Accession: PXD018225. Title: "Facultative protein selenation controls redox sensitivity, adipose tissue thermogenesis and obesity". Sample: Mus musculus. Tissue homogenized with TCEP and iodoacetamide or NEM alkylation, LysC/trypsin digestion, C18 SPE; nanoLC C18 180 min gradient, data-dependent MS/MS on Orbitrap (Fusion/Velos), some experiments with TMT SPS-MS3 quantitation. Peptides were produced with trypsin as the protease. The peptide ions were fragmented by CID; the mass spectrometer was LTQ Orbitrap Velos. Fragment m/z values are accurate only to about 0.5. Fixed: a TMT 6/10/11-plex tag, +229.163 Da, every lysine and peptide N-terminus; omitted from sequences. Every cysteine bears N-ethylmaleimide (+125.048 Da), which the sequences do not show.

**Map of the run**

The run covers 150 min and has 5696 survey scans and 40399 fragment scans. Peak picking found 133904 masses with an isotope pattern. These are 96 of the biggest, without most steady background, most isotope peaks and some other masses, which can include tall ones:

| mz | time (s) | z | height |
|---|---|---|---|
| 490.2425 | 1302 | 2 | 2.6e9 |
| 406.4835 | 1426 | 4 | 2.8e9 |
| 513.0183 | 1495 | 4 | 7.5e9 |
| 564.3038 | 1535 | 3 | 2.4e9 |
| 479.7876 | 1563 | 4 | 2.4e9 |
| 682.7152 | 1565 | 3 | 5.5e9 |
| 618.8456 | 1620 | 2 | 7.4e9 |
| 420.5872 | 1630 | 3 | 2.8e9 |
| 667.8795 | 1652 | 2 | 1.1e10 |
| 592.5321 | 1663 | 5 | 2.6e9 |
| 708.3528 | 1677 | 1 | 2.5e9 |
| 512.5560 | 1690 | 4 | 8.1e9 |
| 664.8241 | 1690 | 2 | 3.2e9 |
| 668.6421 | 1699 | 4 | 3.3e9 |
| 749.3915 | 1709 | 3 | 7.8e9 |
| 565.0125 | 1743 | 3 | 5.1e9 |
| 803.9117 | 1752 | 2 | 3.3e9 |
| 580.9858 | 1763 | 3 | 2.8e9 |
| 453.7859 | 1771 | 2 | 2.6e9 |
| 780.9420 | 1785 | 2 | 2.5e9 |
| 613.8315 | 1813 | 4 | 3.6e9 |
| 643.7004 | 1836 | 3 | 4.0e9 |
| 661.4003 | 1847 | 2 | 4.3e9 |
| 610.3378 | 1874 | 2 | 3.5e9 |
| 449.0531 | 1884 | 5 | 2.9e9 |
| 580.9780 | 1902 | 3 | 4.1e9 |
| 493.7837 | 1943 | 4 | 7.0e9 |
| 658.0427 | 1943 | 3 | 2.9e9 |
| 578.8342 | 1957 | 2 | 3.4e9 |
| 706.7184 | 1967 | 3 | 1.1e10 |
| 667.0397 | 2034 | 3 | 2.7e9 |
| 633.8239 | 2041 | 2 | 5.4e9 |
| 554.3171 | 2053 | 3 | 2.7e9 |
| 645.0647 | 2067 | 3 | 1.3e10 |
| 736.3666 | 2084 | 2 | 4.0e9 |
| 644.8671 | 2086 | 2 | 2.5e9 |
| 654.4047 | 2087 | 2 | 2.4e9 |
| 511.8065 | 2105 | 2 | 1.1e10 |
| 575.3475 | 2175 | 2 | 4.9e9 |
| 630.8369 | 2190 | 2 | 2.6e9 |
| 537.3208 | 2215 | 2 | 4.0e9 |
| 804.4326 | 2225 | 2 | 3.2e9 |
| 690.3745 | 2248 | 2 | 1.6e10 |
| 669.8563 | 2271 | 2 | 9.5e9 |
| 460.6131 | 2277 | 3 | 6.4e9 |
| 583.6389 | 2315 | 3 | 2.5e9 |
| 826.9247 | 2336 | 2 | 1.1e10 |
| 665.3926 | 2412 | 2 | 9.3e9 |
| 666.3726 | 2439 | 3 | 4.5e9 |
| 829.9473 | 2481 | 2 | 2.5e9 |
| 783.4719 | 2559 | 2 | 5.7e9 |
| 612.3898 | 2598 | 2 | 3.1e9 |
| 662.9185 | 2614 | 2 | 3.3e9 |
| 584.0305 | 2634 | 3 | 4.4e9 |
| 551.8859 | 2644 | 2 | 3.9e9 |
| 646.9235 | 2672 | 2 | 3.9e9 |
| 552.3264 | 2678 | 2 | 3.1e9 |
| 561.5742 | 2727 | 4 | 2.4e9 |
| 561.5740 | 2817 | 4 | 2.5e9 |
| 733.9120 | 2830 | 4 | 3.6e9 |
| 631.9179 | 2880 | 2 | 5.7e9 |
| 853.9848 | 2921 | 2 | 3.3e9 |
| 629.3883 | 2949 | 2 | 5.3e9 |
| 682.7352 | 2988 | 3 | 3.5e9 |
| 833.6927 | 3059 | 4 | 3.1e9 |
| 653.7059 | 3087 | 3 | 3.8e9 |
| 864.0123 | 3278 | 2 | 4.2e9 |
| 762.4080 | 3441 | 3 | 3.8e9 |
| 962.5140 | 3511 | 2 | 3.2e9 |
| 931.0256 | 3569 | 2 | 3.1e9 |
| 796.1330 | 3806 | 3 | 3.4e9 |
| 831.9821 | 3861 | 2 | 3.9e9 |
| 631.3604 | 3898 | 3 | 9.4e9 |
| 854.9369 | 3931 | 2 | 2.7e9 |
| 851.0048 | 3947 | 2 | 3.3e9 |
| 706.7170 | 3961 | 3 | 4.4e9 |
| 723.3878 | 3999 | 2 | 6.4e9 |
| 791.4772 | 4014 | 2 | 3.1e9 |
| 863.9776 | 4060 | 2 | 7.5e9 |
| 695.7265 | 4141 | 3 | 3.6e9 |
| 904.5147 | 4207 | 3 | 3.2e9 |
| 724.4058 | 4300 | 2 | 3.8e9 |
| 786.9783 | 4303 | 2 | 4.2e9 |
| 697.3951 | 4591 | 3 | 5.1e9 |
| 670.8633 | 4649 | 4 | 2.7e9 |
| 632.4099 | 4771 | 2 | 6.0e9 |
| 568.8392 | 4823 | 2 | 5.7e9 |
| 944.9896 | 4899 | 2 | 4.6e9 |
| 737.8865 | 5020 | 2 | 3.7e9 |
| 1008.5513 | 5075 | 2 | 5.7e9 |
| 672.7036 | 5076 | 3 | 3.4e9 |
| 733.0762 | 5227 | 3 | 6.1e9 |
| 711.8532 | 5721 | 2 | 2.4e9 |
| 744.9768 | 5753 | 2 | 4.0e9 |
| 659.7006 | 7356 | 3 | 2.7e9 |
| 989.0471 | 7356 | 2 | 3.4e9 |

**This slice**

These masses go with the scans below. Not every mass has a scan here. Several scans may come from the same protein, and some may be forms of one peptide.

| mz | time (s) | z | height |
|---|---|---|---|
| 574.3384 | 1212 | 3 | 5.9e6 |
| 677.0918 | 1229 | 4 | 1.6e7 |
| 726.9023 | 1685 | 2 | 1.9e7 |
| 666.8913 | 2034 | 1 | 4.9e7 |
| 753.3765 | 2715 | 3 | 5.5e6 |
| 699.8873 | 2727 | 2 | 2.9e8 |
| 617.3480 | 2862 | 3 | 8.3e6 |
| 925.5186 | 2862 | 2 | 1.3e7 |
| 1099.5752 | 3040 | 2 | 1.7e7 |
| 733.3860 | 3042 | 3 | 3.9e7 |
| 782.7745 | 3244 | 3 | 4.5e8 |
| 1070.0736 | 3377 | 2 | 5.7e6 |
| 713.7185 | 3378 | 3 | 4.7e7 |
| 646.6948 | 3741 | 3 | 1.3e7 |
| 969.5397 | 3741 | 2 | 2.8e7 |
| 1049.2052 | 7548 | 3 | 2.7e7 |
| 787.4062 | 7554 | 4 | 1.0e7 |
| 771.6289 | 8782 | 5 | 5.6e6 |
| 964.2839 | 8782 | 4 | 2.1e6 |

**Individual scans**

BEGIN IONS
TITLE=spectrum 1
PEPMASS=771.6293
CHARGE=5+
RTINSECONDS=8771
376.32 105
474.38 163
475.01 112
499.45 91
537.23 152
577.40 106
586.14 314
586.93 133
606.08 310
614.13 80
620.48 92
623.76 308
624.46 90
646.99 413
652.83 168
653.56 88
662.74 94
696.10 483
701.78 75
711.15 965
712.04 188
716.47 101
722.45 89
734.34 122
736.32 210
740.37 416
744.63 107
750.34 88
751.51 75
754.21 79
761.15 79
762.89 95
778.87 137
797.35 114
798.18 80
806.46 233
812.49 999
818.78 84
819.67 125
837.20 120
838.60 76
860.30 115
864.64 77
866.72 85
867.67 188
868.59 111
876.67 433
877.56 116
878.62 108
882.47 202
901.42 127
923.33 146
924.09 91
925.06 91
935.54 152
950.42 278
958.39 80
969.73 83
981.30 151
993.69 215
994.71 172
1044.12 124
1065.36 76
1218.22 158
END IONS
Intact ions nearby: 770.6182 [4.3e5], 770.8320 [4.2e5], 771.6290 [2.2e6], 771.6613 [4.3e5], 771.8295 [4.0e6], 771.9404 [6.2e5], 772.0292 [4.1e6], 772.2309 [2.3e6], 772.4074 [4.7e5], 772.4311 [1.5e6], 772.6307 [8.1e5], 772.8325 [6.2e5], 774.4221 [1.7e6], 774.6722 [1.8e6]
Possible peptides:
  EDLGKEIHDLFLSFDDTPLGAASLAQVHK (99%)
Protein: AarF domain-containing protein kinase 1 (Adck1, Q9D0L4)
Ion assignments: y1+ = 376.32, y4+ = 740.37, y9++ = 577.40, y10++ = 606.08, y12++ = 711.15, y15++ = 876.67, y16++ = 950.42, b2+ = 474.38, b17+++ = 812.49, b20+++ = 901.42, y4-H2O+ = 722.45, y17++ or y7-H2O+ = 993.69

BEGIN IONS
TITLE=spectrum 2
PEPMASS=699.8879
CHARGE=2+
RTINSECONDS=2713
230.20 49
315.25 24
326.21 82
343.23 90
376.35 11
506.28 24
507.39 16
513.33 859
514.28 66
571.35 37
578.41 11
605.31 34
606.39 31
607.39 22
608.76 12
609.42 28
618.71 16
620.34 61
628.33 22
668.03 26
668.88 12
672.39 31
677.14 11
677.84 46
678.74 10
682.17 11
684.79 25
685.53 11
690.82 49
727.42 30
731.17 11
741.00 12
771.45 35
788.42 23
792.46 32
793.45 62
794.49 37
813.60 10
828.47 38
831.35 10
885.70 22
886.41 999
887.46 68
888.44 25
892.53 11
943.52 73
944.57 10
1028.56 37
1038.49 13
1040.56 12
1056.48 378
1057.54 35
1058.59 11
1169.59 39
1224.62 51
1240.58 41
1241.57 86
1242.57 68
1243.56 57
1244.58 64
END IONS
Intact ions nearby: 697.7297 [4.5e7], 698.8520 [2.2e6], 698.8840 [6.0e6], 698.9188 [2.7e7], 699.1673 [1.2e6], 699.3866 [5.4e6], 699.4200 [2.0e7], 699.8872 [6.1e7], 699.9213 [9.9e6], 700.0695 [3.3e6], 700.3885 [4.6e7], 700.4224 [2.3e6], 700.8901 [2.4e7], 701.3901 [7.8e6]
Possible peptides:
  ICTVDGIPAR (99%)
Protein: Ras-related protein R-Ras (Rras, P10833)
Ion assignments: y5+ = 513.33, y6+ = 628.33, y7+ = 727.42, y8+ = 828.47, y9+ = 1056.48, b2+ = 571.35, b3+ = 672.39, b4+ = 771.45, b5+ = 886.41, b6+ = 943.52, b9+ = 1224.62, y3-NH3+ = 326.21, a1+ = 315.25, a7+ = 1028.56, y3+ or b1+ = 343.23, y5+ iso1 = 514.28, b5+ iso1 = 887.46, b6+ iso1 = 944.57, y9+ iso1 = 1057.54

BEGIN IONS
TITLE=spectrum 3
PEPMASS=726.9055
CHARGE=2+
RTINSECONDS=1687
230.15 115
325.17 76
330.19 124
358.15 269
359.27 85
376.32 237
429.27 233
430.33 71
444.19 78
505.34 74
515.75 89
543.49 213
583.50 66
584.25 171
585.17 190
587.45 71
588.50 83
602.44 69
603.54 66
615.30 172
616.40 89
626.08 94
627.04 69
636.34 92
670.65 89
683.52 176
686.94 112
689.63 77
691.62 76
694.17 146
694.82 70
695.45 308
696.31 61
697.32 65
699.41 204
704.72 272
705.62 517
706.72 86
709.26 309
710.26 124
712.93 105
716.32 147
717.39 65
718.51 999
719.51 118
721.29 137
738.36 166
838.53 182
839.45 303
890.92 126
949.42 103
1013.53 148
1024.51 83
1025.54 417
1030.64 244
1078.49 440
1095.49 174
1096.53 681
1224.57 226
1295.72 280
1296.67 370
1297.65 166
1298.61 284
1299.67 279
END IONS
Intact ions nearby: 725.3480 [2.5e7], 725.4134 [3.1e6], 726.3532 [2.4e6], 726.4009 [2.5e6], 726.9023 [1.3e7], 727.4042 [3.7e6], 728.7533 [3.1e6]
Possible peptides:
  QAWTTMEK (99%)
Protein: A-kinase anchor protein 10, mitochondrial (Akap10, O88845)
Ion assignments: y1+ = 376.32, y2+ = 505.34, y3+ = 636.34, y5+ = 838.53, y6+ = 1024.51, y7+ = 1095.49, b1+ = 358.15, b2+ = 429.27, b3+ = 615.30, b4+ = 716.32, y7-NH3+ = 1078.49, b4-NH3+ = 699.41, a1+ = 330.19, a3+ = 587.45, b1+ iso1 = 359.27, b2+ iso1 = 430.33, b3+ iso1 = 616.40, b4+ iso1 = 717.39

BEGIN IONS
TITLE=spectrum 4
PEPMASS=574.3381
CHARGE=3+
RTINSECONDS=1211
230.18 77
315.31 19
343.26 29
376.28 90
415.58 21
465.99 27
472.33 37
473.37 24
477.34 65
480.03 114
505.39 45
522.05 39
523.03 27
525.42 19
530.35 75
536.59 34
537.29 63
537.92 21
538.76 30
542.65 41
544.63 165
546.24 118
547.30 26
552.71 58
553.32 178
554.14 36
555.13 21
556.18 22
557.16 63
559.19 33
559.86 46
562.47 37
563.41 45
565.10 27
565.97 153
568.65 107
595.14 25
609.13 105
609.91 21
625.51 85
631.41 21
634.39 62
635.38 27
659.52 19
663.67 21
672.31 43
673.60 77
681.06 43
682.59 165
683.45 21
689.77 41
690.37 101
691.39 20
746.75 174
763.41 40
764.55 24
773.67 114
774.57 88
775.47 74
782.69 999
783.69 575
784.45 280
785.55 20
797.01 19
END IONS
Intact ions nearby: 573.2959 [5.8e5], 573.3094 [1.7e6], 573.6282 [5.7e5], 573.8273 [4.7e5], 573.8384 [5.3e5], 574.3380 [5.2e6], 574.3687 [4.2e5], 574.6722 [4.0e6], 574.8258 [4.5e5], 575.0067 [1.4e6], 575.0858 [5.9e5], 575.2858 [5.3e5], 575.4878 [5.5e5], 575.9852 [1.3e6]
Possible peptides:
  IEKEEEEK (99%)
Protein: Golgi resident protein GCP60 (Acbd3, Q8BMP6)
Ion assignments: y1+ = 376.28, y2+ = 505.39, y3+ = 634.39, y4+ = 763.41, y6++ = 625.51, y7++ = 690.37, b1+ = 343.26, b2+ = 472.33, b4++ = 480.03, b5++ = 544.63, b6++ = 609.13, precursor-H2O+++ = 568.65, y3+ iso1 = 635.38, y4+ iso1 = 764.55

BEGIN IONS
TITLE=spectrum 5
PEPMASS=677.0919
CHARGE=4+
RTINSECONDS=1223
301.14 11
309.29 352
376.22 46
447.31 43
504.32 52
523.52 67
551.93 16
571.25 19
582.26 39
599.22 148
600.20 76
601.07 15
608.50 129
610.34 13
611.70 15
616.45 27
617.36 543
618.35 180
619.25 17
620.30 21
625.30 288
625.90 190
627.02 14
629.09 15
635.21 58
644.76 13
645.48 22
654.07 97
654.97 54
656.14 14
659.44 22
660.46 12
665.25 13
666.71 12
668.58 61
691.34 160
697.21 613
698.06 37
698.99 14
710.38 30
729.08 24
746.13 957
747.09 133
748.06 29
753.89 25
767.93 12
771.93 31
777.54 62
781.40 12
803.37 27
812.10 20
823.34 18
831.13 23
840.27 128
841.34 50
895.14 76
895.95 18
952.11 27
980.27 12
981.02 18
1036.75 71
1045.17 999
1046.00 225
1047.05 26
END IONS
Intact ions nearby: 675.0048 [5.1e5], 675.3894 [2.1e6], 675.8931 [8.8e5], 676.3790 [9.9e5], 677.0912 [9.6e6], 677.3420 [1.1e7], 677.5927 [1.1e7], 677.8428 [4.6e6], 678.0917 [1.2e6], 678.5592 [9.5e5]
Possible peptides:
  GEHGPP(+15.99)GPAGFP(+15.99)GAP(+15.99)GQNGEP(+15.99)GAK (65%)
Protein: Collagen alpha-1(III) chain (Col3a1, P08121), if the peptide is right
Ion assignments: y1+ = 376.22, y2+ = 447.31, y3+ = 504.32, y4+ = 617.36, y4++ = 309.29, y6+ = 803.37, y10++ = 608.50, y13++ = 729.08, b11++ = 625.30, b13++ = 710.38, b14++ = 746.13, b17++ = 895.14, b18++ = 952.11, b20++ = 1045.17, y4+ iso1 = 618.35

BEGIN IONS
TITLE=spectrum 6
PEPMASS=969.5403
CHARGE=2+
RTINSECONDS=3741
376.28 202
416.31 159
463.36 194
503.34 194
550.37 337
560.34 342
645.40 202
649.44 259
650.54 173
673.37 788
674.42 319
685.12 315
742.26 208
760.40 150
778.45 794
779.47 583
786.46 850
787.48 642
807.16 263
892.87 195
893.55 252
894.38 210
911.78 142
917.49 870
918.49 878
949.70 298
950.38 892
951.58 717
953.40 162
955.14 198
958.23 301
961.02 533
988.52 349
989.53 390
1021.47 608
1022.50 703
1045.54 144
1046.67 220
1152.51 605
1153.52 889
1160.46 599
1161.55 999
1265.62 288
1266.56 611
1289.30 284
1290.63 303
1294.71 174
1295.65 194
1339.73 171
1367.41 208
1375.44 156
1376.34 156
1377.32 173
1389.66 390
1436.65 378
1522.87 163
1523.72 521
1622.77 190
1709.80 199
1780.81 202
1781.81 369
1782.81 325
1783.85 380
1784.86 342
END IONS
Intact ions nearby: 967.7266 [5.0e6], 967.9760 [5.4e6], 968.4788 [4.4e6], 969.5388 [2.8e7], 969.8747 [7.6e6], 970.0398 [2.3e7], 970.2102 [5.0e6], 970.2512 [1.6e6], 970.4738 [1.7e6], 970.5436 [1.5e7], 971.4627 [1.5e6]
Possible peptides:
  SVSGLLMAGDEVSSK (99%)
Protein: Neugrin (Ngrn, Q99KS2)
Ion assignments: y1+ = 376.28, y2+ = 463.36, y3+ = 550.37, y4+ = 649.44, y5+ = 778.45, y6+ = 893.55, y7+ = 950.38, y8+ = 1021.47, y9+ = 1152.51, y10+ = 1265.62, y13+ = 1522.87, b2+ = 416.31, b3+ = 503.34, b4+ = 560.34, b5+ = 673.37, b6+ = 786.46, b7+ = 917.49, b8+ = 988.52, b9+ = 1045.54, b10+ = 1160.46, y5-H2O+ = 760.40, a5+ = 645.40, b5+ iso1 = 674.42

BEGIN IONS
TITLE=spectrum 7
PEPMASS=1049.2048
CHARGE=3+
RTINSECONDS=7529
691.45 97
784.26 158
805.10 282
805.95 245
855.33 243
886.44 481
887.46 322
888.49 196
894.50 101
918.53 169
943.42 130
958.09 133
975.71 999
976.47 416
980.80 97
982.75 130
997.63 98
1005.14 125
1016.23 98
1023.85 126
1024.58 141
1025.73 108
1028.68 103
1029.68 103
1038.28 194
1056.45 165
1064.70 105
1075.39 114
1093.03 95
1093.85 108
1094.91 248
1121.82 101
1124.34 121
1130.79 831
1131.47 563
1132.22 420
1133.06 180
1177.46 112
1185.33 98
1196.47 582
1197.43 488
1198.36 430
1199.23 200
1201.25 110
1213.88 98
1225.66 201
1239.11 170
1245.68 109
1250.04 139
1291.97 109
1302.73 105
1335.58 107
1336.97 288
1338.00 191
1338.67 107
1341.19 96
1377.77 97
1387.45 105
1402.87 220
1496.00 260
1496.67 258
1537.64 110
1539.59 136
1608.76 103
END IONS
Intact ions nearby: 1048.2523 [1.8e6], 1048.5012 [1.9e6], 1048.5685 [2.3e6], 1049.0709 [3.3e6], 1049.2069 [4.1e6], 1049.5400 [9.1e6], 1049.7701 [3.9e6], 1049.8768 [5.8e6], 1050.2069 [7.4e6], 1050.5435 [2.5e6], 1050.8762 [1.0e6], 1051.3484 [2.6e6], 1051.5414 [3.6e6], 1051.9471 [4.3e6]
Possible peptides:
  ICTVDGIPARLDILDTAGQEEFGAMR (90%)
Protein: Ras-related protein R-Ras (Rras, P10833)
Ion assignments: y9+ = 1024.58, y11+ = 1196.47, y14+ = 1537.64, y21++ = 1130.79, b5+ = 886.44, b6+ = 943.42, b7+ = 1056.45, b12+ = 1608.76, b12++ = 805.10, b15++ = 975.71, b5+ iso1 = 887.46, y9+ iso1 = 1025.73, y11+ iso1 = 1197.43

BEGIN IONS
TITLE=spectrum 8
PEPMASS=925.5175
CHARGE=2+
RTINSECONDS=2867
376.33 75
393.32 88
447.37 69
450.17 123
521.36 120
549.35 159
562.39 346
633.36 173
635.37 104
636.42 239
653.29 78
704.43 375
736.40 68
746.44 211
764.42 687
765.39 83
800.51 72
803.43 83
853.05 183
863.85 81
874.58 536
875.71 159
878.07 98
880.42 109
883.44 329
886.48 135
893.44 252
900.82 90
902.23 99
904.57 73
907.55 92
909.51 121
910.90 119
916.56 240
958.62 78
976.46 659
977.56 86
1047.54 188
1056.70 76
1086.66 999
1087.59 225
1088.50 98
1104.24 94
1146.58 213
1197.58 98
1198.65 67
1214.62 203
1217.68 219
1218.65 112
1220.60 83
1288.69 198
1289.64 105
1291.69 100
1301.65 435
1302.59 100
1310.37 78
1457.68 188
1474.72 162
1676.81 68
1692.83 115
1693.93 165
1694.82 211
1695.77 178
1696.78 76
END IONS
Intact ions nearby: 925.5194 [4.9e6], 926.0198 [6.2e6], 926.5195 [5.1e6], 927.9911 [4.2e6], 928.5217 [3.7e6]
Possible peptides:
  YGVSQPDAVAAWK (99%)
Protein: Alpha-N-acetylglucosaminidase (Naglu, O88325)
Ion assignments: y1+ = 376.33, y2+ = 562.39, y3+ = 633.36, y4+ = 704.43, y5+ = 803.43, y6+ = 874.58, y8+ = 1086.66, y9+ = 1214.62, y10+ = 1301.65, b1+ = 393.32, b2+ = 450.17, b3+ = 549.35, b4+ = 636.42, b5+ = 764.42, b7+ = 976.46, b8+ = 1047.54, b9+ = 1146.58, b10+ = 1217.68, b11+ = 1288.69, b12+ = 1474.72, b5-H2O+ = 746.44, b7-H2O+ = 958.62, a3+ = 521.36, a5+ = 736.40, y12+ or b12-NH3+ = 1457.68, precursor-H2O++ = 916.56, b5+ iso1 = 765.39, y6+ iso1 = 875.71, b7+ iso1 = 977.56, y8+ iso1 = 1087.59, b10+ iso1 = 1218.65, b11+ iso1 = 1289.64, y10+ iso1 = 1302.59

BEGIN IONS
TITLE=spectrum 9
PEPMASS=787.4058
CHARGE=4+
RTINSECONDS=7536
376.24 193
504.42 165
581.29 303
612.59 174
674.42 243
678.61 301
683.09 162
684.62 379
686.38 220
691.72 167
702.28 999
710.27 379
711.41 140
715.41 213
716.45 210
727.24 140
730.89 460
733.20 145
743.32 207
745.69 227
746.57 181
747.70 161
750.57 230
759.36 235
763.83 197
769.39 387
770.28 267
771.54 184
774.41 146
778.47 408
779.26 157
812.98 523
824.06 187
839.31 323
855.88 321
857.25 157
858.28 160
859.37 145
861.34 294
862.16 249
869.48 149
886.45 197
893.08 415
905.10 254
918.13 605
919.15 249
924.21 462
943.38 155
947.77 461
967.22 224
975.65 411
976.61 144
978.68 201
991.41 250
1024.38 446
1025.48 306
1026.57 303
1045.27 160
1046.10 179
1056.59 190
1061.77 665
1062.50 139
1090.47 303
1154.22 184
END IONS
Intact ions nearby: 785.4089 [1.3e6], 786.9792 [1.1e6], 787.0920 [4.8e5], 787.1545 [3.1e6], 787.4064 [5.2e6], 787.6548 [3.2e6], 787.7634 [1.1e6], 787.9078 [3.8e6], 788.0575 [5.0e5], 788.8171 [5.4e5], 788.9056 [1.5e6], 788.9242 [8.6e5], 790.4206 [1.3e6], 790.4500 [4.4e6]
Possible peptides:
  ICTVDGIPARLDILDTAGQEEFGAMR at M+1 (99%)
Protein: Ras-related protein R-Ras (Rras, P10833)
Ion assignments: y5+ = 581.29, y6+ = 710.27, y7+ = 839.31, y9+ = 1024.38, y14++ = 769.39, b4+ = 771.54, b5+ = 886.45, b6+ = 943.38, b7+ = 1056.59, b13++ = 861.34, b14++ = 918.13, b15++ = 975.65, b17++ = 1061.77, b18++ = 1090.47, b19++ = 1154.22, y8+ or b15-NH3++ = 967.22, y6+ iso1 = 711.41, y9+ iso1 = 1025.48

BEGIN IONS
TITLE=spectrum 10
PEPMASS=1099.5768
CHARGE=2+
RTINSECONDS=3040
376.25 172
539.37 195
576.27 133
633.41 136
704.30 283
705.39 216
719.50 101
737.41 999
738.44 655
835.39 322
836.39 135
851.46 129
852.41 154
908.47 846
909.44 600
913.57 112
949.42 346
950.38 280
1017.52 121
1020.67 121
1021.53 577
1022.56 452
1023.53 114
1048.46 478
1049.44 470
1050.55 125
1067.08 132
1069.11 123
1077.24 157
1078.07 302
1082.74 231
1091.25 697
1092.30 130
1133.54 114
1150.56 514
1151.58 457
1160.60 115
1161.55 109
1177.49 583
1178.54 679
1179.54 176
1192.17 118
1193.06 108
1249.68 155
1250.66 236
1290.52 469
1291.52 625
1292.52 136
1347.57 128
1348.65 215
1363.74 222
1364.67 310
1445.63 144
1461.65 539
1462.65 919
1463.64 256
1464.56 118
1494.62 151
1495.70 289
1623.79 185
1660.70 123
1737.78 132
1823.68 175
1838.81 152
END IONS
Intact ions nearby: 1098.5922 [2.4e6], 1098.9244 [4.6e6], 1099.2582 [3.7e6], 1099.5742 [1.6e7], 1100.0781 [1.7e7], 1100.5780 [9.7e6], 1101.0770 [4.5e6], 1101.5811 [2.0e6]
Possible peptides:
  MTNGAMNVEIGNPTYK (99%)
Protein: Prolow-density lipoprotein receptor-related protein 1 (Lrp1, Q91ZX7)
Ion assignments: y1+ = 376.25, y2+ = 539.37, y4+ = 737.41, y5+ = 851.46, y6+ = 908.47, y7+ = 1021.53, y8+ = 1150.56, y9+ = 1249.68, y10+ = 1363.74, y11+ = 1494.62, b3+ = 576.27, b4+ = 633.41, b5+ = 704.30, b6+ = 835.39, b7+ = 949.42, b8+ = 1048.46, b9+ = 1177.49, b10+ = 1290.52, b11+ = 1347.57, b12+ = 1461.65, y8-NH3+ = 1133.54, b6+ iso1 = 836.39, y6+ iso1 = 909.44, y7+ iso1 = 1022.56, y8+ iso1 = 1151.58

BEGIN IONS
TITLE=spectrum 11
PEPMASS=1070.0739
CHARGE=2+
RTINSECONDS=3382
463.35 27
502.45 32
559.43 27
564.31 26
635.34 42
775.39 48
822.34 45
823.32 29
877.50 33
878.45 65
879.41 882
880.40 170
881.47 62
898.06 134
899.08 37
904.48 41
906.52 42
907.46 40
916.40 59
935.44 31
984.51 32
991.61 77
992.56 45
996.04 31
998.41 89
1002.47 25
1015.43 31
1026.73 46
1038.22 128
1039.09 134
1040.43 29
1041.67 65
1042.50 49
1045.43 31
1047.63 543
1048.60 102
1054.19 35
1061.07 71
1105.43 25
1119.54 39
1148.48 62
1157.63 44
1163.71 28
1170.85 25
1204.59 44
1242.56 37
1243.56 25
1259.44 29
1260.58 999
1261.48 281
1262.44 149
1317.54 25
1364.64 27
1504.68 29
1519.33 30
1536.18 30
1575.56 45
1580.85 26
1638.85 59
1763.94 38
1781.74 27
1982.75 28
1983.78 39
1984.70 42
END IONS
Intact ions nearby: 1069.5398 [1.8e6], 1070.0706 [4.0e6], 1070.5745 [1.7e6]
Possible peptides:
  DRPPSSIYDPFAGMK (98%)
Protein: Phosphoinositide 3-kinase adapter protein 1 (Pik3ap1, Q9EQ32)
Ion assignments: y3+ = 564.31, y4+ = 635.34, y6+ = 879.41, y8+ = 1157.63, y13+ = 1638.85, y14++ = 898.06, b9+ = 1260.58, b11+ = 1504.68, b12+ = 1575.56, b14+ = 1763.94, b9-H2O+ = 1242.56, precursor-H2O++ = 1061.07, y6+ iso1 = 880.40, b9+ iso1 = 1261.48

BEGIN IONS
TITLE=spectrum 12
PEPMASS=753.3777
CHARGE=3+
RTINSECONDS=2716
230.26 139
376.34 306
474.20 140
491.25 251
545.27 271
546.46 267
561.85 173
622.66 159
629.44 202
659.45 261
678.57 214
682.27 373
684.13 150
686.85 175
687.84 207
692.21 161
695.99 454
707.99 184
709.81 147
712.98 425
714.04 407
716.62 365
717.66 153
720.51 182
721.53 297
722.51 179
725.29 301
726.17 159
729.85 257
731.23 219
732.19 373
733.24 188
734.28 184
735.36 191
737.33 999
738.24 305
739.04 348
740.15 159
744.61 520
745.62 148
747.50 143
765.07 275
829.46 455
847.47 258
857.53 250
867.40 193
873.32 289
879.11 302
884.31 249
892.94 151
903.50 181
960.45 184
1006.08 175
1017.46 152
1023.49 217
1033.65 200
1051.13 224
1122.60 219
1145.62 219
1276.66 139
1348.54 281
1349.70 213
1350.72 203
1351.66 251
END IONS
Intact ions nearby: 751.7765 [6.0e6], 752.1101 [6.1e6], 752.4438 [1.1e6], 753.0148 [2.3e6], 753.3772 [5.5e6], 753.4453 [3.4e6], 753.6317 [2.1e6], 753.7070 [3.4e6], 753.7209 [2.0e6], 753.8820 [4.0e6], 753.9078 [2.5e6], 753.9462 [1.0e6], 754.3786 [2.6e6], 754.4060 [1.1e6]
Possible peptides:
  NFPQQYDLCIHAQNGR (90%)
Protein: Zinc finger CCCH type containing 7B (Zc3h7b, F8VPP8)
Ion assignments: y4+ = 474.20, y5+ = 545.27, y6+ = 682.27, y8+ = 1023.49, y11++ = 707.99, b2+ = 491.25, b4+ = 716.62, b7+ = 1122.60, b9++ = 732.19, b11++ = 857.53, b12++ = 892.94, b15-H2O++ = 1033.65, precursor-H2O+++ = 747.50, b4+ iso1 = 717.66

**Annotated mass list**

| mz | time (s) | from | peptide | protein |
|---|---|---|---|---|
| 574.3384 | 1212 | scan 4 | IEKEEEEK | Acbd3 |
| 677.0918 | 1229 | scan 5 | GEHGPP(+15.99)GPAGFP(+15.99)GAP(+15.99)GQNGEP(+15.99)GAK (uncertain) | Col3a1, if the peptide is right |
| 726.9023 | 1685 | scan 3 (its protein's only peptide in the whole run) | QAWTTMEK | Akap10 (rests on one peptide) |
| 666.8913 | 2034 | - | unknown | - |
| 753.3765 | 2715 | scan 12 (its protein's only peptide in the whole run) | NFPQQYDLCIHAQNGR | Zc3h7b (rests on one peptide) |
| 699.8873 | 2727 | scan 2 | ICTVDGIPAR | Rras |
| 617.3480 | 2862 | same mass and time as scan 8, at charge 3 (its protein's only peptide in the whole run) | YGVSQPDAVAAWK | Naglu (rests on one peptide) |
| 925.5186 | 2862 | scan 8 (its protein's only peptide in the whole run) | YGVSQPDAVAAWK | Naglu (rests on one peptide) |
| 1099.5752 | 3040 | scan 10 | MTNGAMNVEIGNPTYK | Lrp1 |
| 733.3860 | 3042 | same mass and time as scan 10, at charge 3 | MTNGAMNVEIGNPTYK | Lrp1 |
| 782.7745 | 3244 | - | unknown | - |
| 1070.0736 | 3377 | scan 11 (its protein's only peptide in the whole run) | DRPPSSIYDPFAGMK | Pik3ap1 (rests on one peptide) |
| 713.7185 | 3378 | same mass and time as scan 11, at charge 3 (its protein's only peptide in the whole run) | DRPPSSIYDPFAGMK | Pik3ap1 (rests on one peptide) |
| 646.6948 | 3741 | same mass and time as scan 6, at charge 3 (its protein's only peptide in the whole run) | SVSGLLMAGDEVSSK | Ngrn (rests on one peptide) |
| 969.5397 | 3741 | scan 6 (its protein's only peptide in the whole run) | SVSGLLMAGDEVSSK | Ngrn (rests on one peptide) |
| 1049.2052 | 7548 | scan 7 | ICTVDGIPARLDILDTAGQEEFGAMR | Rras |
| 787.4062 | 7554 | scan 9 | ICTVDGIPARLDILDTAGQEEFGAMR at M+1 | Rras |
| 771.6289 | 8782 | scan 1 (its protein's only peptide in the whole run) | EDLGKEIHDLFLSFDDTPLGAASLAQVHK | Adck1 (rests on one peptide) |
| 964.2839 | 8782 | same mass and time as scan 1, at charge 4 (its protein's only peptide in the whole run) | EDLGKEIHDLFLSFDDTPLGAASLAQVHK | Adck1 (rests on one peptide) |

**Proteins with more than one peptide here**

- Scans 2, 7 and 9: 2 peptides of Ras-related protein R-Ras (Rras, P10833). These scans cover residues 69-94 of its 218 residues.